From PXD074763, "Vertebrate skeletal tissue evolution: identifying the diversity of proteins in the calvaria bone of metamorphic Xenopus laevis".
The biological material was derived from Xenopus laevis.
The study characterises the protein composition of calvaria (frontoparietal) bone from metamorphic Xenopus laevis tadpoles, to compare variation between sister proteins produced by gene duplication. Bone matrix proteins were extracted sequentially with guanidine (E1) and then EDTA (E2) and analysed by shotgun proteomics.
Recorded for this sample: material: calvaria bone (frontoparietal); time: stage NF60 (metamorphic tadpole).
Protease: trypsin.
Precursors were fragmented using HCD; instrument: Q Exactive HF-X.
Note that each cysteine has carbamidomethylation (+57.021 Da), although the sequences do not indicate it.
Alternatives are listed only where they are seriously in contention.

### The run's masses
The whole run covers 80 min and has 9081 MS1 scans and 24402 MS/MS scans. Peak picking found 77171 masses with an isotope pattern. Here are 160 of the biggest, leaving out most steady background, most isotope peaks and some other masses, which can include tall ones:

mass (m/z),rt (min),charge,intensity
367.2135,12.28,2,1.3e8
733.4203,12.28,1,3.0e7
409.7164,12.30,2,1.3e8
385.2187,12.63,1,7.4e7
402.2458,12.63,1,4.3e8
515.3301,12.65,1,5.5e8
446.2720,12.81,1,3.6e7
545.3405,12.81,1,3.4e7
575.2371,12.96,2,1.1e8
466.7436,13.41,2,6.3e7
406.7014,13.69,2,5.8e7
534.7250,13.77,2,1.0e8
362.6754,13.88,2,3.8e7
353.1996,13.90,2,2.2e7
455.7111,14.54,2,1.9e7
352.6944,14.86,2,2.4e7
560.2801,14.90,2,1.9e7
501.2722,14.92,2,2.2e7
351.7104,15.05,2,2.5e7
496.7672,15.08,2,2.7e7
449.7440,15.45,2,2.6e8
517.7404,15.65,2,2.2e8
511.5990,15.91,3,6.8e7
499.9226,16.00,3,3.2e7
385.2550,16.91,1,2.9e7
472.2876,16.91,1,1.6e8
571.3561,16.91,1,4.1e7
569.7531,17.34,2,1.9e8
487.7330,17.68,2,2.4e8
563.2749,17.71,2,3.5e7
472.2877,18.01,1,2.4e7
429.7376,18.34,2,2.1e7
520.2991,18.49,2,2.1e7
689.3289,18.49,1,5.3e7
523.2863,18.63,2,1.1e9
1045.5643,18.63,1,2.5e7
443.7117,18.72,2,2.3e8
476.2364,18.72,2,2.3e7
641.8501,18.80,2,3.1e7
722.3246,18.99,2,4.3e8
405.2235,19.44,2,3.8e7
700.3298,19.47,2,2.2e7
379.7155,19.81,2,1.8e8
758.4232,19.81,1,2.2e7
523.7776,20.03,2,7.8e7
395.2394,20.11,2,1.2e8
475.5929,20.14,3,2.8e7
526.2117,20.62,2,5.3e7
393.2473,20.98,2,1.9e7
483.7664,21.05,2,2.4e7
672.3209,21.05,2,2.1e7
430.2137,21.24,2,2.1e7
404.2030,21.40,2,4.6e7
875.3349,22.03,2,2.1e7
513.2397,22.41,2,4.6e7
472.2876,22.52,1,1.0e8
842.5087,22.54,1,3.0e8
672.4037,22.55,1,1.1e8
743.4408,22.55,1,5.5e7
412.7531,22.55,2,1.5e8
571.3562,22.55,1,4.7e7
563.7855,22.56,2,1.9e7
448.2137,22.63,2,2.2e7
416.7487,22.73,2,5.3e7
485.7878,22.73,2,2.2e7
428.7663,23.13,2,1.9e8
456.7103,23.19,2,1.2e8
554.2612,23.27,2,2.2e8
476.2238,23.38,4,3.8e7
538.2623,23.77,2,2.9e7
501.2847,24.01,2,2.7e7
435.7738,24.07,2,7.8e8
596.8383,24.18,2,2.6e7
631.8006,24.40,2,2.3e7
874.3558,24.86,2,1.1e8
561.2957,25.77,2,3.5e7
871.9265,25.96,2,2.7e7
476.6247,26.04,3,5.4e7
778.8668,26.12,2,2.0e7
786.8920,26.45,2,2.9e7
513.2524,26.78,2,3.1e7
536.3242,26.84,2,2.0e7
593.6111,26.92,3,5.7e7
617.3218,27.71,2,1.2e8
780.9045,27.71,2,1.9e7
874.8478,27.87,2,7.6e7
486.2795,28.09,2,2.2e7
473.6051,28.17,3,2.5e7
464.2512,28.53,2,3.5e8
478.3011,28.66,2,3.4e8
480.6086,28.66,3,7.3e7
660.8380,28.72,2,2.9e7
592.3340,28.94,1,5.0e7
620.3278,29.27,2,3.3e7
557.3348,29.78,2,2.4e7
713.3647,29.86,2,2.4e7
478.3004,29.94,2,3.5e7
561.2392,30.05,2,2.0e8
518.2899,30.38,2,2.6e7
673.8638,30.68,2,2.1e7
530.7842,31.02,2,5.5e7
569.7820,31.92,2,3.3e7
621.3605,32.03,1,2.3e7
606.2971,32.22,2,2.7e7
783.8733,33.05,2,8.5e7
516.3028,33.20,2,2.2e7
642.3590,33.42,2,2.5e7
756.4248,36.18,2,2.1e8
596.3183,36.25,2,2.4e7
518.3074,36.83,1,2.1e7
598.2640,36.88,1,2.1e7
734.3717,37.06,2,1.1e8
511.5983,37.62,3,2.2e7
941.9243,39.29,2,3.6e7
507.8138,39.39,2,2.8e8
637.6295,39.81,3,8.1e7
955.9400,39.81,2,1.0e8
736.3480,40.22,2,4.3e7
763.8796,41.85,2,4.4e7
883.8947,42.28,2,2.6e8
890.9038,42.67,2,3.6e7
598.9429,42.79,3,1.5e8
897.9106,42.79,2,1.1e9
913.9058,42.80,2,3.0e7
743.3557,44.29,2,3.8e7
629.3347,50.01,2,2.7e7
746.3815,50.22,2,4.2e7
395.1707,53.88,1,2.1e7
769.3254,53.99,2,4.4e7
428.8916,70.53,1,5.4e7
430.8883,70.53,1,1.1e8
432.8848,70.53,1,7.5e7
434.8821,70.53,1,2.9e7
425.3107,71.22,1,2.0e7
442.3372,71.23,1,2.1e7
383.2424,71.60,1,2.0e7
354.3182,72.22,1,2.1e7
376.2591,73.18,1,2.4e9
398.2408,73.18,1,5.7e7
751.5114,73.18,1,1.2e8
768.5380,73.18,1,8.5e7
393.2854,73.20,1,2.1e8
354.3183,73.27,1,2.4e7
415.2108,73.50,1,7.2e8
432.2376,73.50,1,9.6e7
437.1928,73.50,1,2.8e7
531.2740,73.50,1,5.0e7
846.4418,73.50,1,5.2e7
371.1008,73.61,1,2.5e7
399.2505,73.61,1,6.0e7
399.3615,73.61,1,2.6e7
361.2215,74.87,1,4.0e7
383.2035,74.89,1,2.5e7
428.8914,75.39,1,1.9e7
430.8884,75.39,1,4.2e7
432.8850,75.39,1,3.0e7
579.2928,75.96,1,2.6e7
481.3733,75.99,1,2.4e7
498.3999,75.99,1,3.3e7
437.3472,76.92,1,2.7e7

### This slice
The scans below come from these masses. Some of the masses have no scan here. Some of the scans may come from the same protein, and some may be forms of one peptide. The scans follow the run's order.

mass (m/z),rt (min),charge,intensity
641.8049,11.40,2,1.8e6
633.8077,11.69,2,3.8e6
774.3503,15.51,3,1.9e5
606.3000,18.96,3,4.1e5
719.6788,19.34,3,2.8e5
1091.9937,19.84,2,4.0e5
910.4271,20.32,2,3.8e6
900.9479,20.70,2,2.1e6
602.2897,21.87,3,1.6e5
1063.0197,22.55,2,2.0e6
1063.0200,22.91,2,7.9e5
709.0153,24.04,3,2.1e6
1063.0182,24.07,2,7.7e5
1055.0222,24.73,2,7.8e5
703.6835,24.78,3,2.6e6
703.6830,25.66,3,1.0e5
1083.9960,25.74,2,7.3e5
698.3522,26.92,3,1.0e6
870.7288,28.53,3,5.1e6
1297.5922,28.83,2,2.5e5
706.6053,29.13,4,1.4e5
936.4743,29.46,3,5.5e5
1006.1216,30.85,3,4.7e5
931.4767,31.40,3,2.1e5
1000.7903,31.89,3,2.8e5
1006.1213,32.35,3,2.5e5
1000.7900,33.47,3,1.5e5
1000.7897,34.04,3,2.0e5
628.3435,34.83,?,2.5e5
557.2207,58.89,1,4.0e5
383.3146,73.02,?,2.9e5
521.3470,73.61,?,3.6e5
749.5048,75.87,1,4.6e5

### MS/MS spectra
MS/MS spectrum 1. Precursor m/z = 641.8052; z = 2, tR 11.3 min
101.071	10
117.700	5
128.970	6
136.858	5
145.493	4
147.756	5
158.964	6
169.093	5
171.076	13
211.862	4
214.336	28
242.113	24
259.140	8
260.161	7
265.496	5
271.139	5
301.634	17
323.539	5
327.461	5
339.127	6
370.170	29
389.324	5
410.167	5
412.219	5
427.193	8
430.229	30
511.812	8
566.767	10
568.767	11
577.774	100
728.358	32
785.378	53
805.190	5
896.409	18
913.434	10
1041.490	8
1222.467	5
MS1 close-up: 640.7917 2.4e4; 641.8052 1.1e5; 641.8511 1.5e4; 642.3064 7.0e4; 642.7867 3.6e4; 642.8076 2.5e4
Peak annotations:
a(2)	101.071
P(ox)G internal	171.076
b(3)	242.113
y(2)	260.161
b(5)	370.170
y(4)-18	412.219
P(ox)GAQG internal	427.193
y(4)	430.229
y(13)-18^2	568.767
y(13)^2	577.774
y(8)	728.358
y(9)	785.378
y(10)-17	896.409
y(10)	913.434
y(12)	1041.490
Top hit: GAP(ox)GAQGPGGSP(ox)GP(ox)K (0.75); something unlisted (0.25)
Protein: a variant or close relative of Collagen alpha-1(II) chain (col1a1.L, A0A1L8ESC0), if the peptide is right

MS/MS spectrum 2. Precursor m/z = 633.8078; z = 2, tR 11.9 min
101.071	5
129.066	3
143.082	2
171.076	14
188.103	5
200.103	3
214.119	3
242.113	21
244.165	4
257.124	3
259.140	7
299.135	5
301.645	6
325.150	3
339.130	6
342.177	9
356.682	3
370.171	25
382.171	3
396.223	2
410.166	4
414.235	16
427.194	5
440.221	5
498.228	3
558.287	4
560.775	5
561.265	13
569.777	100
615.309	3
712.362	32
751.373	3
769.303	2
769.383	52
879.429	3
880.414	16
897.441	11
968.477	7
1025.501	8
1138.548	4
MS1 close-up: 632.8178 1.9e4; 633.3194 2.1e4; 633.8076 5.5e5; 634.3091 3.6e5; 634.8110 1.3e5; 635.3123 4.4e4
Peak annotations:
a(2)	101.071
b(2)	129.066
P(ox)G-28 internal	143.082
P(ox)G internal	171.076
AQ internal	200.103
a(3)	214.119
b(3)	242.113
y(2)	244.165
GAQ internal	257.124
b(4)	299.135
a(5)	342.177
y(8)^2	356.682
b(5)	370.171
y(4)-18	396.223
y(4)	414.235
P(ox)GAQG internal	427.194
y(10)-18^2	440.221
b(6)	498.228
y(6)	558.287
y(13)-18^2	560.775
y(13)-17^2	561.265
y(13)^2	569.777
y(7)	615.309
y(8)	712.362
y(9)-18	751.373
y(9)	769.383
y(10)-18	879.429
y(10)-17	880.414
y(10)	897.441
y(11)	968.477
y(12)	1025.501
y(13)	1138.548
Top hit: GAP(ox)GAQGPGGSP(ox)GPK (0.75); something unlisted (0.25)
Protein: a variant or close relative of Collagen alpha-1(II) chain (col1a1.L, A0A1L8ESC0), if the peptide is right

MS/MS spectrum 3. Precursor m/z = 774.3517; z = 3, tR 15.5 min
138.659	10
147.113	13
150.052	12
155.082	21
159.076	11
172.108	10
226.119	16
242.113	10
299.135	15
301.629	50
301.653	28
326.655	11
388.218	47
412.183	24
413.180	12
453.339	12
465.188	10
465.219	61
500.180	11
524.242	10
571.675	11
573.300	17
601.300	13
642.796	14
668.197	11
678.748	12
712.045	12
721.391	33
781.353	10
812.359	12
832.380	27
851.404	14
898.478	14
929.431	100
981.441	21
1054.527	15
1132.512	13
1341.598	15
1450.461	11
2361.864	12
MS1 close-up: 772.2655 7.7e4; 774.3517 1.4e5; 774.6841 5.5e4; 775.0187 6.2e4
Peak annotations:
y(1)	147.113
PG internal	155.082
a(2)	159.076
PGA internal	226.119
QP(ox) internal	242.113
P(ox)GQ internal	299.135
y(4)	388.218
b(5)	412.183
y(10)^2	465.219
y(6)	573.300
y(14)^2	642.796
b(9)	781.353
y(9)	832.380
y(10)	929.431
y(26)^2	1132.512
y(15)	1341.598
Top hit: GEPGAP(ox)GQAGAAGPSGNPGSDGQP(ox)GAK (0.35); something unlisted (0.65)
Protein: a variant or close relative of Collagen alpha-1(II) chain (col1a1.L, A0A1L8ESC0), if the peptide is right

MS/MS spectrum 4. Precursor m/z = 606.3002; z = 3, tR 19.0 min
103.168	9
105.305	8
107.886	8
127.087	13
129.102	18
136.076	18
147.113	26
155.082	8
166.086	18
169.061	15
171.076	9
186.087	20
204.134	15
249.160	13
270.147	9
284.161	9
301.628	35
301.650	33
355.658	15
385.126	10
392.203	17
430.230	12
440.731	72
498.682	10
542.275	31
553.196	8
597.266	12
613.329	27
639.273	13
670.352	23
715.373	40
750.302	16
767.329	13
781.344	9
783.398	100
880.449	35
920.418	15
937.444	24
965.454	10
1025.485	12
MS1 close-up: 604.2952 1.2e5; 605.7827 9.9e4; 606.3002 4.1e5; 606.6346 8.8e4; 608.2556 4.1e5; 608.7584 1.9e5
Peak annotations:
GP-28 internal	127.087
y(1)-18	129.102
y(1)	147.113
GP internal	155.082
GP(ox) internal	171.076
NA internal	186.087
y(2)	204.134
b(3)	284.161
y(9)^2	392.203
y(10)^2	440.731
y(7)	613.329
y(8)	670.352
y(9)	783.398
y(10)	880.449
b(11)-17	920.418
b(11)	937.444
Top hit: LGP(ox)P(ox)GPSGNAGPP(ox)GPSGPAGK (0.30); something unlisted (0.70)
Protein: a variant or close relative of Collagen alpha-1(II) chain (col1a1.L, A0A1L8ESC0), if the peptide is right

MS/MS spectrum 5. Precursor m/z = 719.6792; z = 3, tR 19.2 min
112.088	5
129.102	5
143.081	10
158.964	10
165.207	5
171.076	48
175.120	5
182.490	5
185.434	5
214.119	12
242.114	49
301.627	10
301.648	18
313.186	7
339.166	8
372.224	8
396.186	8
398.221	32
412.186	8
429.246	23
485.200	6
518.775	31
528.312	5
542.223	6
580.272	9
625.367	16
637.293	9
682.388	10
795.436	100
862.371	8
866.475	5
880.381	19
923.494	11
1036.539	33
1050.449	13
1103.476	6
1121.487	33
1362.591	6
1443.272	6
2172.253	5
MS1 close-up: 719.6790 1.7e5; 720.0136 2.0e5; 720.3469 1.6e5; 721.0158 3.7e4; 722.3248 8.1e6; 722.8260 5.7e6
Peak annotations:
y(1)-18	129.102
GP(ox)-28 internal	143.081
GP(ox) internal	171.076
GP(ox)A internal	242.114
y(7)^2	313.186
P(ox)AGP internal	339.166
y(4)	372.224
y(9)^2	398.221
P(ox)GAP(ox)G internal	412.186
y(5)	429.246
b(6)	485.200
y(12)^2	518.775
y(6)	528.312
b(7)	542.223
y(7)	625.367
y(8)	682.388
y(9)	795.436
b(11)-18	862.371
y(10)	866.475
b(11)	880.381
y(11)	923.494
y(12)	1036.539
b(13)	1050.449
b(14)-18	1103.476
b(14)	1121.487
b(17)	1362.591
Top hit: GEGGP(ox)AGPP(ox)GAP(ox)GAP(ox)GAP(ox)GPVGPAGK (0.70); something unlisted (0.30)
Protein: a variant or close relative of Collagen alpha-1(II) chain (col1a1.L, A0A1L8ESC0), if the peptide is right

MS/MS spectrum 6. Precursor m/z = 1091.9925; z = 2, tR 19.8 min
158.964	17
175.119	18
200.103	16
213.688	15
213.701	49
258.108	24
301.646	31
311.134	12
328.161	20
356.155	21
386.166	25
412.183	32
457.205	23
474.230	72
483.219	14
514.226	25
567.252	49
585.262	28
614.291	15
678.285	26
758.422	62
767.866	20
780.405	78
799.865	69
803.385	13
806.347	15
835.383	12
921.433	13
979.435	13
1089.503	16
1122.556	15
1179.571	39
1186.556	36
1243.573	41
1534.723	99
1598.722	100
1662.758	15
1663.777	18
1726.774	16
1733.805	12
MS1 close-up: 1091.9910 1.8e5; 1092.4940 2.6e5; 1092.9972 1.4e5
Peak annotations:
y(1)	175.119
AGA internal	200.103
b(3)	258.108
P(ox)GGQ internal	356.155
b(5)	386.166
b(6)	457.205
y(4)	474.230
b(7)	514.226
b(8)-18	567.252
b(8)	585.262
y(6)-64	614.291
y(6)	678.285
y(16)-64^2	767.866
y(16)^2	799.865
y(17)-64^2	803.385
y(7)	806.347
y(17)^2	835.383
y(10)	1089.503
y(11)-64	1122.556
y(12)-64	1179.571
y(11)	1186.556
y(12)	1243.573
y(16)-64	1534.723
y(16)	1598.722
y(18)	1726.774
Top hit: GEAGAAGAP(ox)GGQGPP(ox)GLQGM(ox)P(ox)GER (0.70); something unlisted (0.30)
Protein: a variant or close relative of Collagen alpha-1(II) chain (col1a1.L, A0A1L8ESC0), if the peptide is right

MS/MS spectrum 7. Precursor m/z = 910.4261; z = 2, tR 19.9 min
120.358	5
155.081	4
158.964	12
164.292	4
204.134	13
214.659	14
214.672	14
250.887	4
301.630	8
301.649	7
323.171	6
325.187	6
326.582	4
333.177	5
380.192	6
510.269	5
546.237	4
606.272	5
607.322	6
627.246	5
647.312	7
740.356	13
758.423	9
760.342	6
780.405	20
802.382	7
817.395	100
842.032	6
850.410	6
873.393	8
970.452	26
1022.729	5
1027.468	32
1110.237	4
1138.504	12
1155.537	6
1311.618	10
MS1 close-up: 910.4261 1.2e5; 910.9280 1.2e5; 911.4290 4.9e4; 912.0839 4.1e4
Peak annotations:
PG internal	155.081
y(2)	204.134
PGPA internal	323.171
PAGV internal	325.187
y(3)	333.177
PGPAG internal	380.192
PAGVQG internal	510.269
y(6)	606.272
b(8)-18	647.312
y(16)^2	740.356
y(8)	760.342
y(18)^2	817.395
b(10)	850.410
y(9)	873.393
y(10)	970.452
y(11)	1027.468
y(12)-17	1138.504
y(12)	1155.537
y(14)	1311.618
Top hit: GEPGPAGVQGPP(ox)GPSGEEGK (0.75); something unlisted (0.25)
Protein: a variant or close relative of Collagen alpha-1(II) chain (col1a1.L, A0A1L8ESC0), if the peptide is right

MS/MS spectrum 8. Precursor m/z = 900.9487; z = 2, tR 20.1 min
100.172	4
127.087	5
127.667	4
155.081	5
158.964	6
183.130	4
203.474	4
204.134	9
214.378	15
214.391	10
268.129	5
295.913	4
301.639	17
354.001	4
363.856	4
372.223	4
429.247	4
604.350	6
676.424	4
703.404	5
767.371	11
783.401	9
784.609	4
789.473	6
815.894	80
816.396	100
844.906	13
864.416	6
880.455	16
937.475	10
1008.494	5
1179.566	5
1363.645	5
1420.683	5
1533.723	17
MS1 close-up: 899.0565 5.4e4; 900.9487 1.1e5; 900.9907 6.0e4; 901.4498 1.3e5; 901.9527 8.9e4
Peak annotations:
GP-28 internal	127.087
GP internal	155.081
y(2)	204.134
GPP(ox) internal	268.129
y(4)	372.223
y(5)	429.247
y(18)^2	767.371
y(9)	783.401
y(19)^2	815.894
y(19)^2 13C	816.396
b(10)	864.416
y(10)	880.455
y(11)	937.475
y(12)	1008.494
y(14)	1179.566
y(16)	1363.645
y(17)	1420.683
y(18)	1533.723
Top hit: LGPP(ox)GPSGNAGPP(ox)GPSGPAGK (0.70); something unlisted (0.30)
Protein: a variant or close relative of Collagen alpha-1(II) chain (col1a1.L, A0A1L8ESC0), if the peptide is right

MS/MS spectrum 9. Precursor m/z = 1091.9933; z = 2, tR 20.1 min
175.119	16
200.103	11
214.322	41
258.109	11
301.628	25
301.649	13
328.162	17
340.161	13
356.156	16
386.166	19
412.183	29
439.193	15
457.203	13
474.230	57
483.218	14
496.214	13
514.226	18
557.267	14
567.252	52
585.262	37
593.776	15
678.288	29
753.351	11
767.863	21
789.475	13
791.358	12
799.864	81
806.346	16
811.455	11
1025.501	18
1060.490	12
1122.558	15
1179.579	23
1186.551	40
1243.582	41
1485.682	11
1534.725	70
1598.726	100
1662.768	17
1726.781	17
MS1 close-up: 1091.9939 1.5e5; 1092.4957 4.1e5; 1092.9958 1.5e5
Peak annotations:
y(1)	175.119
AGA internal	200.103
b(3)	258.109
GQGP internal	340.161
P(ox)GGQ internal	356.156
b(5)	386.166
b(6)-18	439.193
b(6)	457.203
y(4)	474.230
b(7)-18	496.214
b(7)	514.226
a(8)	557.267
b(8)-18	567.252
b(8)	585.262
y(6)	678.288
y(16)-64^2	767.863
y(16)-17^2	791.358
y(16)^2	799.864
y(7)	806.346
y(10)-64	1025.501
y(11)-64	1122.558
y(12)-64	1179.579
y(11)	1186.551
y(12)	1243.582
y(15)	1485.682
y(16)-64	1534.725
y(16)	1598.726
y(18)	1726.781
Top hit: GEAGAAGAP(ox)GGQGPP(ox)GLQGM(ox)P(ox)GER (0.70); something unlisted (0.30)
Protein: a variant or close relative of Collagen alpha-1(II) chain (col1a1.L, A0A1L8ESC0), if the peptide is right

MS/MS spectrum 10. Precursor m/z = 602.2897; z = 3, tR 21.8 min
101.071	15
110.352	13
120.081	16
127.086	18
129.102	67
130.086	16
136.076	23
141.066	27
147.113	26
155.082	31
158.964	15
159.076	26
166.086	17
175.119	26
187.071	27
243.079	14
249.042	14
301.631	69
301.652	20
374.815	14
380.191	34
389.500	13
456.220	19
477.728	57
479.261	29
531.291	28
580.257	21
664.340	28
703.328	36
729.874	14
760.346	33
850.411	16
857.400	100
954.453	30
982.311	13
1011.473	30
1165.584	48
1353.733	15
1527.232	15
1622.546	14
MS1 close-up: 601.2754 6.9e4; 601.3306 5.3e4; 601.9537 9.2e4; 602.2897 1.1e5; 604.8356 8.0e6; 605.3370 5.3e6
Peak annotations:
imm(Q)	101.071
y(1)-18	129.102
y(1)-17	130.086
y(1)	147.113
a(2)	159.076
b(2)	187.071
QGPP internal	380.191
y(10)^2	477.728
PGPAGV internal	479.261
y(7)	703.328
y(8)	760.346
b(10)	850.411
y(9)	857.400
y(10)	954.453
y(11)	1011.473
Top hit: GEPGPAGVQGPPGPSGEEGK via the M+1 peak (0.90)
Protein: a variant or close relative of Collagen alpha-1(II) chain (col1a1.L, A0A1L8ESC0)

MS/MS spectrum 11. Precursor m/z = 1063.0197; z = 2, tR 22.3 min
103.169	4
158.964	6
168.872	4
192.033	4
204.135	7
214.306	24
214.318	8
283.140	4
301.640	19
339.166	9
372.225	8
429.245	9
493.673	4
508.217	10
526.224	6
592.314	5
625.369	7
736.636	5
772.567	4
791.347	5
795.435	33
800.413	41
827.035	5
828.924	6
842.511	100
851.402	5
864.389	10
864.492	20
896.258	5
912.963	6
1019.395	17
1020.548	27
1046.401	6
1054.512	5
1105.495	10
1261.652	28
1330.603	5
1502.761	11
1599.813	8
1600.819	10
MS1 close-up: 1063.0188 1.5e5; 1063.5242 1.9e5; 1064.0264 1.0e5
Peak annotations:
y(2)	204.135
GGPA internal	283.140
AGPP(ox) internal	339.166
y(4)	372.225
y(5)	429.245
b(7)-18	508.217
b(7)	526.224
y(7)	625.369
y(9)	795.435
y(19)^2	800.413
y(20)^2	828.924
b(11)	864.389
y(22)^2	912.963
y(12)	1020.548
precursor-17^2	1054.512
b(14)	1105.495
y(15)	1261.652
b(17)	1330.603
y(18)	1502.761
y(19)	1599.813
y(19) 13C	1600.819
Top hit: GEGGPAGPP(ox)GAP(ox)GAPGAP(ox)GPVGPAGK (0.40); something unlisted (0.60)
Protein: a variant or close relative of Collagen alpha-1(II) chain (col1a1.L, A0A1L8ESC0), if the peptide is right

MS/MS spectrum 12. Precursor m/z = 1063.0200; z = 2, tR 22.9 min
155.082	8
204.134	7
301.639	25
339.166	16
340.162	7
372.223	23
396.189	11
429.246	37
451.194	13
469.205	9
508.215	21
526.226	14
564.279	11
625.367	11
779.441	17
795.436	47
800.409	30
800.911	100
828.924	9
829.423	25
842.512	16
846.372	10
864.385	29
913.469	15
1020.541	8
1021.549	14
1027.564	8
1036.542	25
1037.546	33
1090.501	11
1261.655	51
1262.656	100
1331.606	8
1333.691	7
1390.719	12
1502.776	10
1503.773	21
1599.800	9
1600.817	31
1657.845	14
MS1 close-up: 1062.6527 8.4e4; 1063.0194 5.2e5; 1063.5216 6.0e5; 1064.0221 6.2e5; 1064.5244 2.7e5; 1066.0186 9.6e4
Peak annotations:
GP internal	155.082
y(2)	204.134
AGPP(ox) internal	339.166
y(4)	372.223
P(ox)GAPG internal	396.189
y(5)	429.246
b(6)-18	451.194
b(6)	469.205
b(7)-18	508.215
b(7)	526.226
y(7)	625.367
y(9)	795.436
y(19)^2	800.409
y(20)^2	828.924
b(11)-18	846.372
b(11)	864.385
y(12)	1036.542
y(15)	1261.655
y(19)	1599.800
Top hit: GEGGPAGPP(ox)GAPGAP(ox)GAP(ox)GPVGPAGK (0.30); something unlisted (0.70)
Protein: a variant or close relative of Collagen alpha-1(II) chain (col1a1.L, A0A1L8ESC0), if the peptide is right

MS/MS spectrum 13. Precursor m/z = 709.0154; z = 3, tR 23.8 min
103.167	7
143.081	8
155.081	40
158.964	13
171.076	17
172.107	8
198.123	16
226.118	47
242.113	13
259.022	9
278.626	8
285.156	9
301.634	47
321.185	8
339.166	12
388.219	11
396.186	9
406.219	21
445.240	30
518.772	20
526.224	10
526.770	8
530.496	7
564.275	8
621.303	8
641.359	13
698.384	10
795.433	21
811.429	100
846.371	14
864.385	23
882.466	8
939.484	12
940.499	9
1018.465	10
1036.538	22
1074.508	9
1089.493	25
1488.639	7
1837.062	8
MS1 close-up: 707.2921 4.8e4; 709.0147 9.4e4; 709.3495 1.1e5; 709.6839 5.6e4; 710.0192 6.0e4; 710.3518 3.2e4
Peak annotations:
P(ox)G-28 internal	143.081
GP internal	155.081
P(ox)G internal	171.076
GPA internal	226.118
P(ox)GA internal	242.113
y(7)^2	321.185
AGPP(ox) internal	339.166
y(4)	388.219
P(ox)GAPG internal	396.186
y(9)^2	406.219
y(5)	445.240
y(12)^2	518.772
b(7)	526.224
y(7)	641.359
y(8)	698.384
y(9)	811.429
b(11)-18	846.371
b(11)	864.385
y(10)	882.466
y(11)	939.484
b(13)	1018.465
y(12)	1036.538
b(14)	1089.493
Top hit: GEGGPAGPP(ox)GAPGAPGAP(ox)GPVGP(ox)AGK (0.35); something unlisted (0.65)
Protein: a variant or close relative of Collagen alpha-1(II) chain (col1a1.L, A0A1L8ESC0), if the peptide is right

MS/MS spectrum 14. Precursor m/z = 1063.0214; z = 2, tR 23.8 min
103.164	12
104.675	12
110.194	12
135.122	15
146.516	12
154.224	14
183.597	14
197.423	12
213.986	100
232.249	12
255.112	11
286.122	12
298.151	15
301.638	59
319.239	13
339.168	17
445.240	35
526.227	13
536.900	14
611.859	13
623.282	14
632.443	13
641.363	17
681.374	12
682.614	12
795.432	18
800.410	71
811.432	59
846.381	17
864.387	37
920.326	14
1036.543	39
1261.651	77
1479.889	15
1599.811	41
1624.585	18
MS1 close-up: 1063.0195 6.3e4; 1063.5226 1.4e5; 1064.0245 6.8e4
Peak annotations:
AGPP(ox) internal	339.168
y(5)	445.240
b(7)	526.227
b(8)	623.282
y(7)	641.363
y(19)^2	800.410
y(9)	811.432
b(11)-18	846.381
b(11)	864.387
y(12)	1036.543
y(15)	1261.651
y(19)	1599.811
Top hit: GEGGPAGPP(ox)GAPGAPGAP(ox)GPVGP(ox)AGK (0.35); something unlisted (0.65)
Protein: a variant or close relative of Collagen alpha-1(II) chain (col1a1.L, A0A1L8ESC0), if the peptide is right

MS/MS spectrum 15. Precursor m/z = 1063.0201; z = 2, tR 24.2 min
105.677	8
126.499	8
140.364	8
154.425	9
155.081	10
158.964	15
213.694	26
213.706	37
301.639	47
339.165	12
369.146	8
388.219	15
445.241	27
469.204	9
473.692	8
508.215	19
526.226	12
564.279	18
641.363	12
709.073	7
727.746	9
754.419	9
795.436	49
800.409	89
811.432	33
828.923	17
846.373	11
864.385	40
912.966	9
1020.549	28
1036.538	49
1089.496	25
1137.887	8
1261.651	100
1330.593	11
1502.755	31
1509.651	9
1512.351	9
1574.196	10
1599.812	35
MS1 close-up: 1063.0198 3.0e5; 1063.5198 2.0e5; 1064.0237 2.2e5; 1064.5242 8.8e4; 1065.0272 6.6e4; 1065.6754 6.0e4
Peak annotations:
GP internal	155.081
AGPP(ox) internal	339.165
y(4)	388.219
y(5)	445.241
b(6)	469.204
b(7)-18	508.215
b(7)	526.226
y(7)	641.363
y(9)	795.436
y(19)^2	800.409
y(20)^2	828.923
b(11)-18	846.373
b(11)	864.385
y(22)^2	912.966
y(12)	1036.538
b(14)	1089.496
y(15)	1261.651
b(17)	1330.593
y(18)	1502.755
y(19)	1599.812
Top hit: GEGGPAGPP(ox)GAPGAP(ox)GAPGPVGP(ox)AGK (0.35); something unlisted (0.65)
Protein: a variant or close relative of Collagen alpha-1(II) chain (col1a1.L, A0A1L8ESC0), if the peptide is right

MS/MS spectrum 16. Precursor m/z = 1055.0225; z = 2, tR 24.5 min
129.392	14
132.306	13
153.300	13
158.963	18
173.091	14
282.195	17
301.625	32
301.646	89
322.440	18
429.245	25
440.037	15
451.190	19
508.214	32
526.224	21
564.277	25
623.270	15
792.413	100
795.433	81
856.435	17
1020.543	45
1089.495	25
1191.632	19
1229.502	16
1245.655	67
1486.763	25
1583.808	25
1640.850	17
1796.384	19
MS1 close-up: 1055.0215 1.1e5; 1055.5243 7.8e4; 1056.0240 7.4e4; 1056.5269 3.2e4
Peak annotations:
y(5)	429.245
b(6)-18	451.190
b(7)-18	508.214
b(7)	526.224
b(8)	623.270
y(19)^2	792.413
y(9)	795.433
y(21)^2	856.435
y(12)	1020.543
b(14)	1089.495
y(15)	1245.655
y(18)	1486.763
y(19)	1583.808
y(20)	1640.850
Top hit: GEGGPAGPP(ox)GAPGAPGAP(ox)GPVGPAGK (0.35); something unlisted (0.65)
Protein: a variant or close relative of Collagen alpha-1(II) chain (col1a1.L, A0A1L8ESC0), if the peptide is right

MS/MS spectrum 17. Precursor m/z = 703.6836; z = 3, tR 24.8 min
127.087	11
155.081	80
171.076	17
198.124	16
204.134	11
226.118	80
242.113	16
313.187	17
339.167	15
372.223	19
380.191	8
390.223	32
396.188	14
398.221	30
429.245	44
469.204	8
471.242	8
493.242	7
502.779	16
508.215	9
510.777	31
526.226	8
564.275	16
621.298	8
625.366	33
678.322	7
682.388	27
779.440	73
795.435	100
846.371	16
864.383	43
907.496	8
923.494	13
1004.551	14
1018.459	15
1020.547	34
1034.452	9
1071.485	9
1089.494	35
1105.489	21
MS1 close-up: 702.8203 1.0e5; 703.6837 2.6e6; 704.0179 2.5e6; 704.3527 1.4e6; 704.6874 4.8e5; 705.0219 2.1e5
Peak annotations:
GP-28 internal	127.087
GP internal	155.081
P(ox)G internal	171.076
y(2)	204.134
GPA internal	226.118
P(ox)GA internal	242.113
y(7)^2	313.187
AGPP(ox) internal	339.167
y(4)	372.223
PGAPG internal	380.191
P(ox)GAPG internal	396.188
y(9)^2	398.221
y(5)	429.245
b(6)	469.204
PAGPP(ox)G internal	493.242
b(7)-18	508.215
y(12)^2	510.777
b(7)	526.226
y(7)	625.366
y(8)	682.388
y(9)	795.435
b(11)-18	846.371
b(11)	864.383
y(11)	923.494
b(13)	1018.459
y(12)	1020.547
b(14)-18	1071.485
b(14)	1089.494
Top hit: GEGGPAGPP(ox)GAPGAPGAP(ox)GPVGPAGK (0.20); GEGGPAGPP(ox)GAPGAP(ox)GAPGPVGPAGK (0.10); GEGGPAGPP(ox)GAP(ox)GAPGAPGPVGPAGK (0.05); something unlisted (0.65)
Protein: a variant or close relative of Collagen alpha-1(II) chain (col1a1.L, A0A1L8ESC0), if the peptide is right

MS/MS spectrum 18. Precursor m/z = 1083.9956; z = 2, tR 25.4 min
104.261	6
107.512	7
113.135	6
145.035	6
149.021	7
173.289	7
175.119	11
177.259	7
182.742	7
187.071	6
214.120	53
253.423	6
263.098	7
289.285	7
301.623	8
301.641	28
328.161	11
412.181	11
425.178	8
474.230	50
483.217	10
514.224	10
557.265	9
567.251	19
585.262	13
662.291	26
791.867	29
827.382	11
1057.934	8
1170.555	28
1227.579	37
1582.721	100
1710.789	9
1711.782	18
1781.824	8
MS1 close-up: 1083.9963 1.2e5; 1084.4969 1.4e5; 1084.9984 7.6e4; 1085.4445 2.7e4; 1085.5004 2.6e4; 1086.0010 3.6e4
Peak annotations:
y(1)	175.119
b(2)	187.071
y(4)	474.230
b(7)	514.224
a(8)	557.265
b(8)-18	567.251
b(8)	585.262
y(6)	662.291
y(16)^2	791.867
y(17)^2	827.382
y(11)	1170.555
y(12)	1227.579
y(16)	1582.721
y(18)	1710.789
y(18) 13C	1711.782
y(19)	1781.824
Top hit: GEAGAAGAP(ox)GGQGPP(ox)GLQGMP(ox)GER (0.35); something unlisted (0.65)
Protein: a variant or close relative of Collagen alpha-1(II) chain (col1a1.L, A0A1L8ESC0), if the peptide is right

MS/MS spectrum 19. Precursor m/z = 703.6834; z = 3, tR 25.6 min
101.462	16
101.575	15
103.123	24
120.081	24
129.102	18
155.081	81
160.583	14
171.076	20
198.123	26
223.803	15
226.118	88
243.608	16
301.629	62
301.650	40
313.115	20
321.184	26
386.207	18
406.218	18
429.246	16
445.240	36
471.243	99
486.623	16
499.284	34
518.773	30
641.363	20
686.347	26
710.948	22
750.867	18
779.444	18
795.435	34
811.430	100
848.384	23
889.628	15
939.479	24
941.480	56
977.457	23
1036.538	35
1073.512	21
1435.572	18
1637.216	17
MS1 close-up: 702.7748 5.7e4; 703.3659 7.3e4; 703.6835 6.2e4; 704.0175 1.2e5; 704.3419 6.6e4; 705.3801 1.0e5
Peak annotations:
y(1)-18	129.102
GPA internal	226.118
y(7)^2	321.184
y(9)^2	406.218
y(5)	445.240
y(12)^2	518.773
y(7)	641.363
y(9)	811.430
b(11)	848.384
y(11)	939.479
y(12)	1036.538
Top hit: GEGGPAGPPGAPGAPGAP(ox)GPVGP(ox)AGK (0.30); GEGGPAGPPGAPGAPGAP(ox)GP(ox)VGPAGK (0.10); something unlisted (0.60)
Protein: a variant or close relative of Collagen alpha-1(II) chain (col1a1.L, A0A1L8ESC0), if the peptide is right

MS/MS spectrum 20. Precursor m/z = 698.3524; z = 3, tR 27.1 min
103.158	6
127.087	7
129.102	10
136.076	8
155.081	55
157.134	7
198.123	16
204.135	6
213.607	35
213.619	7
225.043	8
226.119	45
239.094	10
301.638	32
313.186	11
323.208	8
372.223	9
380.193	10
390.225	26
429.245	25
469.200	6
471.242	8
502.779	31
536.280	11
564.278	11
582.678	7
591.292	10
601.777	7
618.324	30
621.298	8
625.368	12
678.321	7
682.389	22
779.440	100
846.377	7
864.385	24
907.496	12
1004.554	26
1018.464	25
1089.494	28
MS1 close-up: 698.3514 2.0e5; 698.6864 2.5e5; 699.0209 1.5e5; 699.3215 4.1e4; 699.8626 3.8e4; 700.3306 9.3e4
Peak annotations:
GP-28 internal	127.087
y(1)-18	129.102
GP internal	155.081
y(2)	204.135
GPA internal	226.119
y(7)^2	313.186
y(4)	372.223
PGAPG internal	380.193
y(9)^2	390.225
y(5)	429.245
b(6)	469.200
y(12)^2	502.779
y(7)	625.368
y(8)	682.389
y(9)	779.440
b(11)-18	846.377
b(11)	864.385
y(11)	907.496
y(12)	1004.554
b(13)	1018.464
b(14)	1089.494
Top hit: GEGGPAGPP(ox)GAPGAPGAPGPVGPAGK (0.35); something unlisted (0.65)
Protein: a variant or close relative of Collagen alpha-1(II) chain (col1a1.L, A0A1L8ESC0), if the peptide is right

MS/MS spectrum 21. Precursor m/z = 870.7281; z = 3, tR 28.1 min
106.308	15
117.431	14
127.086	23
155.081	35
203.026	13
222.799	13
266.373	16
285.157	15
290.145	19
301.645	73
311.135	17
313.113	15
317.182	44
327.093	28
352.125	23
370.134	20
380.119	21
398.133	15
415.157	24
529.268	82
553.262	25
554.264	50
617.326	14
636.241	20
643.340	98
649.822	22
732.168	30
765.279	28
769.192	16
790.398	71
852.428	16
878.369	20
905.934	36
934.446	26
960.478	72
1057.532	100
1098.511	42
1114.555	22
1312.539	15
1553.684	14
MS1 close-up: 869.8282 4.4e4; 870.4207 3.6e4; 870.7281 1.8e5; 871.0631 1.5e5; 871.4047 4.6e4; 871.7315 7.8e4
Peak annotations:
GP-28 internal	127.086
GP internal	155.081
y(3)	317.182
b(4)-17	327.093
b(5)-17	398.133
b(5)	415.157
y(11)^2	529.268
y(7)	643.340
y(14)^2	649.822
y(20)^2	905.934
y(21)^2	934.446
y(10)	960.478
y(11)	1057.532
y(25)^2	1098.511
y(12)	1114.555
b(16)	1312.539
Top hit: GNDGAP(ox)GSAGPP(ox)GSTGPSGPP(ox)GFP(ox)GGVGP(ox)K (0.35); something unlisted (0.65)
Protein: a variant or close relative of Collagen alpha-1(II) chain (col1a1.L, A0A1L8ESC0), if the peptide is right

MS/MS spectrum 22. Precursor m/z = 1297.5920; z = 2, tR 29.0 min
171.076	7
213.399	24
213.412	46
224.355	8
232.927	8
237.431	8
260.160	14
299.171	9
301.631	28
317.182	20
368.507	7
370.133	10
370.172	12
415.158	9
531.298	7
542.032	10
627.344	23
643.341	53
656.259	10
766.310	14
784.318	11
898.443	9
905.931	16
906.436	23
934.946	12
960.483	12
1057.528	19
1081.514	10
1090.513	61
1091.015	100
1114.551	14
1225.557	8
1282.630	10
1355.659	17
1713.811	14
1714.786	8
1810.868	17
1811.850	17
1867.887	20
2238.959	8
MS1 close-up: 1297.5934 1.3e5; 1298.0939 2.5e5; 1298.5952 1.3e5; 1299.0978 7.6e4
Peak annotations:
P(ox)G internal	171.076
y(2)	260.160
y(3)-18	299.171
y(3)	317.182
P(ox)GAAG internal	370.172
b(5)	415.158
y(7)	643.341
b(8)	656.259
b(10)-18	766.310
b(10)	784.318
y(20)^2	905.931
y(20)^2 13C	906.436
y(10)	960.483
y(11)	1057.528
y(25)-18^2	1081.514
y(25)^2	1090.513
y(25)^2 13C	1091.015
y(12)	1114.551
y(15)	1355.659
y(19)	1713.811
y(20)	1810.868
y(21)	1867.887
Top hit: GNDGAP(ox)GAAGPP(ox)GSTGPSGPP(ox)GFP(ox)GGVGP(ox)K (0.35); something unlisted (0.65)
Protein: a variant or close relative of Collagen alpha-1(II) chain (col1a1.L, A0A1L8ESC0), if the peptide is right

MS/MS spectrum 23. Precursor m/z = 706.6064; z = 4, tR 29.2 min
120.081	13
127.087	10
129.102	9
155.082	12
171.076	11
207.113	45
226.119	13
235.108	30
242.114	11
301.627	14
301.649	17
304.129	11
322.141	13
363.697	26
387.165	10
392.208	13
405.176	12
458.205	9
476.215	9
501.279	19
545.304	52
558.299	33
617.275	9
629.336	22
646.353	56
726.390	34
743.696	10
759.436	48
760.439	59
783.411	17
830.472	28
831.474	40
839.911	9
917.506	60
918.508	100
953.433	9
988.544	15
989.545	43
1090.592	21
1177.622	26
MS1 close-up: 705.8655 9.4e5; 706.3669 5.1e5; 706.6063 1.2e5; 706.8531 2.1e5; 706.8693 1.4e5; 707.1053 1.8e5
Peak annotations:
y(8)^2	363.697
y(9)^2	392.208
y(5)	501.279
y(6)	558.299
y(7)	629.336
y(8)	726.390
y(9)	783.411
y(19)^2	839.911
Top hit: GLTGPIGPPGP(ox)GGAP(ox)GDKGEAGPAGPAGPTGAR (0.15); GLTGPIGPP(ox)GPGGAP(ox)GDKGEAGPAGPAGPTGAR (0.15); something unlisted (0.70)
Protein: a variant or close relative of Collagen alpha-1(II) chain (col1a1.L, A0A1L8ESC0), if the peptide is right

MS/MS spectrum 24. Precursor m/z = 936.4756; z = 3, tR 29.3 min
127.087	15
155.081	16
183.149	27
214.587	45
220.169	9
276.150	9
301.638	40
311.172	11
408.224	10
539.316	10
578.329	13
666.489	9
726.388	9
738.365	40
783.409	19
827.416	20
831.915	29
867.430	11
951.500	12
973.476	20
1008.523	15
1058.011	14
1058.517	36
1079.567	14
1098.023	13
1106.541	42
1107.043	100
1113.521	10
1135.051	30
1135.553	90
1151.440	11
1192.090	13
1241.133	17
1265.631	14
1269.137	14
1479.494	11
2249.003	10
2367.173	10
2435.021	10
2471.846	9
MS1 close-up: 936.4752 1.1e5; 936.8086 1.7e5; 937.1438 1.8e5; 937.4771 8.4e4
Peak annotations:
b(4)-18	311.172
b(5)-18	408.224
b(6)	539.316
b(7)-18	578.329
y(8)	726.388
y(9)	783.409
y(19)^2	831.915
y(20)^2	867.430
y(11)	951.500
y(12)	1008.523
y(25)^2	1058.011
y(13)	1079.567
y(26)-17^2	1098.023
y(26)^2	1106.541
y(26)^2 13C	1107.043
y(27)^2	1135.051
y(15)	1265.631
Top hit: GLTGPIGPP(ox)GPGGAPGDKGEAGPAGPAGPTGAR (0.20); GLTGPIGPPGP(ox)GGAPGDKGEAGPAGPAGPTGAR (0.20); something unlisted (0.60)
Protein: a variant or close relative of Collagen alpha-1(II) chain (col1a1.L, A0A1L8ESC0), if the peptide is right

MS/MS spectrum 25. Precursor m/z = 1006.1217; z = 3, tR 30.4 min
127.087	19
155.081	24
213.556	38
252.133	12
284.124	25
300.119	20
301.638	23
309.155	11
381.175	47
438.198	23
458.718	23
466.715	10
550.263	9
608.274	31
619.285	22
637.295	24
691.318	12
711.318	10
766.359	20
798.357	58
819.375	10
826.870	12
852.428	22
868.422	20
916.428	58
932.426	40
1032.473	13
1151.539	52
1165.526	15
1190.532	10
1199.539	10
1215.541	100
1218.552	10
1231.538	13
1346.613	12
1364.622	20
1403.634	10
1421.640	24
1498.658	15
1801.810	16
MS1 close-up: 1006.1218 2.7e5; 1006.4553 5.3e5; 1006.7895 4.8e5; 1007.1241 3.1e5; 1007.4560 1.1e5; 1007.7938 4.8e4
Peak annotations:
a(2)	127.087
b(2)	155.081
b(3)	252.133
PGE internal	284.124
GEP(ox) internal	300.119
b(4)	309.155
PPGE internal	381.175
y(10)^2	458.718
b(7)	550.263
y(13)^2	608.274
b(8)-18	619.285
b(8)	637.295
y(7)	691.318
y(17)-64^2	766.359
y(17)^2	798.357
y(9)	819.375
y(18)^2	826.870
y(10)-64	852.428
y(10)	916.428
b(12)	1032.473
y(13)-64	1151.539
y(25)^2	1190.532
y(13)	1215.541
b(14)-18	1218.552
b(15)-18	1346.613
b(15)	1364.622
b(16)-18	1403.634
b(16)	1421.640
y(16)	1498.658
b(20)	1801.810
Top hit: GPPGPSGSP(ox)GPQGFQGPPGEP(ox)GEPGASGAM(ox)GPR (0.20); GPPGPSGSP(ox)GPQGFQGPPGEPGEP(ox)GASGAM(ox)GPR (0.15); something unlisted (0.65)
Protein: a variant or close relative of Collagen alpha-1(II) chain (col1a1.L, A0A1L8ESC0), if the peptide is right

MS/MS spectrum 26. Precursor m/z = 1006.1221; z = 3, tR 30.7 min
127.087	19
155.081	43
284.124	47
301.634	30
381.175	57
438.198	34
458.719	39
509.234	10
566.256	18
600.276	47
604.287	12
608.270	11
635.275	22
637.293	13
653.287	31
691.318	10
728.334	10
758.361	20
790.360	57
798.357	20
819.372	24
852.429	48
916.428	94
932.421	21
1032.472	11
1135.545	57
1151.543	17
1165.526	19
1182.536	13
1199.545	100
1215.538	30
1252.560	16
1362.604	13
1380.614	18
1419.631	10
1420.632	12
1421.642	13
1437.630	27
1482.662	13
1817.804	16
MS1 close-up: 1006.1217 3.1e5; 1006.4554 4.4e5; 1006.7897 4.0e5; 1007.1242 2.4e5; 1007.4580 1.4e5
Peak annotations:
a(2)	127.087
b(2)	155.081
PGE internal	284.124
PPGE internal	381.175
PGEPG internal	438.198
y(10)^2	458.719
b(6)	509.234
b(7)	566.256
y(13)^2	600.276
y(6)	604.287
b(8)-18	635.275
b(8)	653.287
y(7)	691.318
y(17)-64^2	758.361
y(17)^2	790.360
y(9)	819.372
y(10)-64	852.429
y(10)	916.428
y(13)-64	1135.545
y(25)^2	1182.536
y(13)	1199.545
b(14)	1252.560
b(15)-18	1362.604
b(15)	1380.614
b(16)-18	1419.631
b(16)-18 13C	1420.632
b(16)-18 13C2	1421.642
b(16)	1437.630
y(16)	1482.662
b(20)	1817.804
Top hit: GPP(ox)GPSGSPGP(ox)QGFQGPPGEPGEPGASGAM(ox)GPR (0.20); GPPGP(ox)SGSP(ox)GPQGFQGPPGEPGEPGASGAM(ox)GPR (0.20); something unlisted (0.60)
Protein: a variant or close relative of Collagen alpha-1(II) chain (col1a1.L, A0A1L8ESC0), if the peptide is right

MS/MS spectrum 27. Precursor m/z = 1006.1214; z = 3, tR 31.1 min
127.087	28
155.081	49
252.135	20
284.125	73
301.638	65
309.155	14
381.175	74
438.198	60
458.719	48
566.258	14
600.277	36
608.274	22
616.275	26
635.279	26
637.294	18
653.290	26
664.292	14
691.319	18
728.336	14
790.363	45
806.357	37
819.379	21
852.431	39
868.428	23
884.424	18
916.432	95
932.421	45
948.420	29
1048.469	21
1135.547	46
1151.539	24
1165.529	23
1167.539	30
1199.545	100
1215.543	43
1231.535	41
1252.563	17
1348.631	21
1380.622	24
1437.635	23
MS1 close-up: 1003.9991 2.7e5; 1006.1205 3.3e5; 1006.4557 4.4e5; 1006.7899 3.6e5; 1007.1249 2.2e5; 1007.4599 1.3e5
Peak annotations:
a(2)	127.087
b(2)	155.081
b(3)	252.135
PGE internal	284.125
b(4)	309.155
PPGE internal	381.175
PGEPG internal	438.198
y(10)^2	458.719
b(7)	566.258
y(13)^2	600.277
b(8)-18	635.279
b(8)	653.290
y(7)	691.319
y(17)^2	790.363
y(9)	819.379
y(10)-64	852.431
y(10)	916.432
b(12)	1048.469
y(13)-64	1135.547
y(13)	1199.545
b(14)	1252.563
b(15)	1380.622
b(16)	1437.635
Top hit: GPPGP(ox)SGSP(ox)GPQGFQGPPGEPGEPGASGAM(ox)GPR (0.35); something unlisted (0.65)
Protein: a variant or close relative of Collagen alpha-1(II) chain (col1a1.L, A0A1L8ESC0), if the peptide is right

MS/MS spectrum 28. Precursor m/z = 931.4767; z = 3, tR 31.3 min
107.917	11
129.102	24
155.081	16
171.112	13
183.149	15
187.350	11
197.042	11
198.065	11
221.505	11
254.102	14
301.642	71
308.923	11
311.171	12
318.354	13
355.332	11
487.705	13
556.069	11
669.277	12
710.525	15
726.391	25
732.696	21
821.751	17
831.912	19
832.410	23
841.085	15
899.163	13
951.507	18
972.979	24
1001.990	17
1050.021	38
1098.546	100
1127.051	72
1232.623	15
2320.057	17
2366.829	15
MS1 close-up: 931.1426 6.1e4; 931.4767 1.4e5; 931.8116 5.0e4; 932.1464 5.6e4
Peak annotations:
GP internal	155.081
b(2)	171.112
b(4)-18	311.171
y(8)	726.391
y(19)^2	831.912
y(19)^2 13C	832.410
y(11)	951.507
y(23)^2	972.979
y(25)^2	1050.021
y(26)^2	1098.546
y(27)^2	1127.051
Top hit: GLTGPIGPPGPGGAPGDKGEAGPAGPAGPTGAR via the M+1 peak (0.90)
Protein: a variant or close relative of Collagen alpha-1(II) chain (col1a1.L, A0A1L8ESC0)

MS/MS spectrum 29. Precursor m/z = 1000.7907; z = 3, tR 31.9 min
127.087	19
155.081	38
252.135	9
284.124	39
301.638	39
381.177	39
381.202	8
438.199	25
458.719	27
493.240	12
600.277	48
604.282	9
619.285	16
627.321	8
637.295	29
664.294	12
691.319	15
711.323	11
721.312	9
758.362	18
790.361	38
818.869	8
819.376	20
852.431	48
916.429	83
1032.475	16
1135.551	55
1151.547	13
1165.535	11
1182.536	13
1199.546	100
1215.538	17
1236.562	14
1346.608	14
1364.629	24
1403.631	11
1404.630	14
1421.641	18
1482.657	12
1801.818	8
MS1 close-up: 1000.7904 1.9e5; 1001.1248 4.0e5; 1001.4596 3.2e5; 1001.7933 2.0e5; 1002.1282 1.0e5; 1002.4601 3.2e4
Peak annotations:
a(2)	127.087
b(2)	155.081
b(3)	252.135
PGE internal	284.124
PPGE internal	381.177
PGEPG internal	438.199
y(10)^2	458.719
b(6)	493.240
y(13)^2	600.277
y(6)	604.282
b(8)-18	619.285
y(7)-64	627.321
b(8)	637.295
y(7)	691.319
y(17)-64^2	758.362
y(17)^2	790.361
y(18)^2	818.869
y(9)	819.376
y(10)-64	852.431
y(10)	916.429
b(12)	1032.475
y(13)-64	1135.551
y(25)^2	1182.536
y(13)	1199.546
b(14)	1236.562
y(29)^2	1346.608
b(15)	1364.629
b(16)-18	1403.631
b(16)-18 13C	1404.630
b(16)	1421.641
y(16)	1482.657
b(20)	1801.818
Top hit: GPPGPSGSP(ox)GPQGFQGPPGEPGEPGASGAM(ox)GPR (0.30); something unlisted (0.70)
Protein: a variant or close relative of Collagen alpha-1(II) chain (col1a1.L, A0A1L8ESC0), if the peptide is right

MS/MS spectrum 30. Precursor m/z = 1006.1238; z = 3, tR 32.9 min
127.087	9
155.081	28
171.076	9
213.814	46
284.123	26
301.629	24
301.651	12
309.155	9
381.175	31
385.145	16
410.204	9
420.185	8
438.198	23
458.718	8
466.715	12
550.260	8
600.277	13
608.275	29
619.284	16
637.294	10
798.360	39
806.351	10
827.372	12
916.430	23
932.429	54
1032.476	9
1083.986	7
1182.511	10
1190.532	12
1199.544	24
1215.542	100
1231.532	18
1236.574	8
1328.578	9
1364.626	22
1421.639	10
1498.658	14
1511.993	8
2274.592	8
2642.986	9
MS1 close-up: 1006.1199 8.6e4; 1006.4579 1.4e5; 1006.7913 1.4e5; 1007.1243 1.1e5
Peak annotations:
a(2)	127.087
b(2)	155.081
GEP internal	284.123
b(4)	309.155
y(10)^2	458.718
b(7)	550.260
y(13)^2	600.277
b(8)-18	619.284
b(8)	637.294
y(17)^2	798.360
y(10)	916.430
b(12)	1032.476
y(13)-17	1182.511
y(25)^2	1190.532
y(13)	1199.544
b(14)	1236.574
y(14)	1328.578
b(15)	1364.626
b(16)	1421.639
y(16)	1498.658
Top hit: GPPGPSGSP(ox)GPQGFQGPP(ox)GEPGEP(ox)GASGAMGPR (0.15); GPPGPSGSP(ox)GPQGFQGPPGEPGEP(ox)GASGAM(ox)GPR (0.10); GPPGPSGSP(ox)GPQGFQGPPGEP(ox)GEP(ox)GASGAMGPR (0.10); something unlisted (0.65)
Protein: a variant or close relative of Collagen alpha-1(II) chain (col1a1.L, A0A1L8ESC0), if the peptide is right

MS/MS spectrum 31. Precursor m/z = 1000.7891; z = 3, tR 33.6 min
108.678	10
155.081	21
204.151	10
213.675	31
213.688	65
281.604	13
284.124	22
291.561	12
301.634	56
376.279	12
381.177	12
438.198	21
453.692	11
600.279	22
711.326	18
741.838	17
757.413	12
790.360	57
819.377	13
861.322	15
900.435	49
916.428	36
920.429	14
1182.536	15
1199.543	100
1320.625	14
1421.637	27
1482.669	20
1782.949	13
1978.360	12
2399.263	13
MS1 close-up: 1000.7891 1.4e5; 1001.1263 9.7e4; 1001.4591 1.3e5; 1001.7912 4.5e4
Peak annotations: no assignments
Top hit: unassigned

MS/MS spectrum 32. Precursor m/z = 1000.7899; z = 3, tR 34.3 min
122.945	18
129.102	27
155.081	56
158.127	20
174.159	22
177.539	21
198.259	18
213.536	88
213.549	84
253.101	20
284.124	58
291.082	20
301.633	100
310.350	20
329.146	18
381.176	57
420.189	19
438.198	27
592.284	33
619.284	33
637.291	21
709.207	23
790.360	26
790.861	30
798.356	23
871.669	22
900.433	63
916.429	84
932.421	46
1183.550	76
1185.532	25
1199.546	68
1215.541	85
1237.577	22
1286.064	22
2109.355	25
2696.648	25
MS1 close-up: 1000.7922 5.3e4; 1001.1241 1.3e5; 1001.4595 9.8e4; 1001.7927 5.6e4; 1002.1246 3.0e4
Peak annotations: no assignments
Top hit: no reliable match

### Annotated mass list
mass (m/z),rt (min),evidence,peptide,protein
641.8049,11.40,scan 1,GAP(ox)GAQGPGGSP(ox)GP(ox)K (uncertain),"a variant or close relative of col1a1.L, if the peptide is right"
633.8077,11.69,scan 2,GAP(ox)GAQGPGGSP(ox)GPK (uncertain),"a variant or close relative of col1a1.L, if the peptide is right"
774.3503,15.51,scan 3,GEPGAP(ox)GQAGAAGPSGNPGSDGQP(ox)GAK (only a guess),"a variant or close relative of col1a1.L, if the peptide is right"
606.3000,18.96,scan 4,LGP(ox)P(ox)GPSGNAGPP(ox)GPSGPAGK (only a guess),"a variant or close relative of col1a1.L, if the peptide is right"
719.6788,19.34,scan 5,GEGGP(ox)AGPP(ox)GAP(ox)GAP(ox)GAP(ox)GPVGPAGK (uncertain),"a variant or close relative of col1a1.L, if the peptide is right"
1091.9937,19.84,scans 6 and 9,GEAGAAGAP(ox)GGQGPP(ox)GLQGM(ox)P(ox)GER (uncertain),"a variant or close relative of col1a1.L, if the peptide is right"
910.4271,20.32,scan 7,GEPGPAGVQGPP(ox)GPSGEEGK (uncertain),"a variant or close relative of col1a1.L, if the peptide is right"
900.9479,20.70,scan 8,LGPP(ox)GPSGNAGPP(ox)GPSGPAGK (uncertain),"a variant or close relative of col1a1.L, if the peptide is right"
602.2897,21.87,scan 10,GEPGPAGVQGPPGPSGEEGK via the M+1 peak,a variant or close relative of col1a1.L
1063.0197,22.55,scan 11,GEGGPAGPP(ox)GAP(ox)GAPGAP(ox)GPVGPAGK (only a guess),"a variant or close relative of col1a1.L, if the peptide is right"
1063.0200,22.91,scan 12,GEGGPAGPP(ox)GAPGAP(ox)GAP(ox)GPVGPAGK (only a guess),"a variant or close relative of col1a1.L, if the peptide is right"
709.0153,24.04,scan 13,GEGGPAGPP(ox)GAPGAPGAP(ox)GPVGP(ox)AGK (only a guess),"a variant or close relative of col1a1.L, if the peptide is right"
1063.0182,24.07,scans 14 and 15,GEGGPAGPP(ox)GAPGAP(ox)GAPGPVGP(ox)AGK (only a guess),"a variant or close relative of col1a1.L, if the peptide is right"
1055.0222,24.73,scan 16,GEGGPAGPP(ox)GAPGAPGAP(ox)GPVGPAGK (only a guess),"a variant or close relative of col1a1.L, if the peptide is right"
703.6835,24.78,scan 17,GEGGPAGPP(ox)GAPGAPGAP(ox)GPVGPAGK (only a guess),"a variant or close relative of col1a1.L, if the peptide is right"
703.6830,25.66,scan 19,GEGGPAGPPGAPGAPGAP(ox)GPVGP(ox)AGK (only a guess),"a variant or close relative of col1a1.L, if the peptide is right"
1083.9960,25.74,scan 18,GEAGAAGAP(ox)GGQGPP(ox)GLQGMP(ox)GER (only a guess),"a variant or close relative of col1a1.L, if the peptide is right"
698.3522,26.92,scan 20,GEGGPAGPP(ox)GAPGAPGAPGPVGPAGK (only a guess),"a variant or close relative of col1a1.L, if the peptide is right"
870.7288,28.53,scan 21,GNDGAP(ox)GSAGPP(ox)GSTGPSGPP(ox)GFP(ox)GGVGP(ox)K (only a guess),"a variant or close relative of col1a1.L, if the peptide is right"
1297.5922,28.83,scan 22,GNDGAP(ox)GAAGPP(ox)GSTGPSGPP(ox)GFP(ox)GGVGP(ox)K (only a guess),"a variant or close relative of col1a1.L, if the peptide is right"
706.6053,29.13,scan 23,GLTGPIGPPGP(ox)GGAP(ox)GDKGEAGPAGPAGPTGAR (only a guess),"a variant or close relative of col1a1.L, if the peptide is right"
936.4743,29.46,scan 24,GLTGPIGPP(ox)GPGGAPGDKGEAGPAGPAGPTGAR (only a guess),"a variant or close relative of col1a1.L, if the peptide is right"
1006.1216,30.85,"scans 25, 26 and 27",GPPGP(ox)SGSP(ox)GPQGFQGPPGEPGEPGASGAM(ox)GPR (only a guess),"a variant or close relative of col1a1.L, if the peptide is right"
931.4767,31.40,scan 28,GLTGPIGPPGPGGAPGDKGEAGPAGPAGPTGAR via the M+1 peak,a variant or close relative of col1a1.L
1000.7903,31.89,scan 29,GPPGPSGSP(ox)GPQGFQGPPGEPGEPGASGAM(ox)GPR (only a guess),"a variant or close relative of col1a1.L, if the peptide is right"
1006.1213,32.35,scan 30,GPPGPSGSP(ox)GPQGFQGPP(ox)GEPGEP(ox)GASGAMGPR (only a guess),"a variant or close relative of col1a1.L, if the peptide is right"
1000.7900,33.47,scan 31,unknown,-
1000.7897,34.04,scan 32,unknown,-
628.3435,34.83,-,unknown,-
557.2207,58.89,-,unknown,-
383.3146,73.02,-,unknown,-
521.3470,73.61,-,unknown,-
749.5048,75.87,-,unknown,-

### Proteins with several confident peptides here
- Scans 10 and 28: 2 peptides of Collagen alpha-1(II) chain (col1a1.L, A0A1L8ESC0) or of its close relatives. Scans 1, 2, 3, 4, 5, 6, 7, 8, 9, 11, 12, 13, 14, 15, 16, 17, 18, 19, 20, 21, 22, 23, 24, 25, 26, 27, 29 and 30 may belong here too.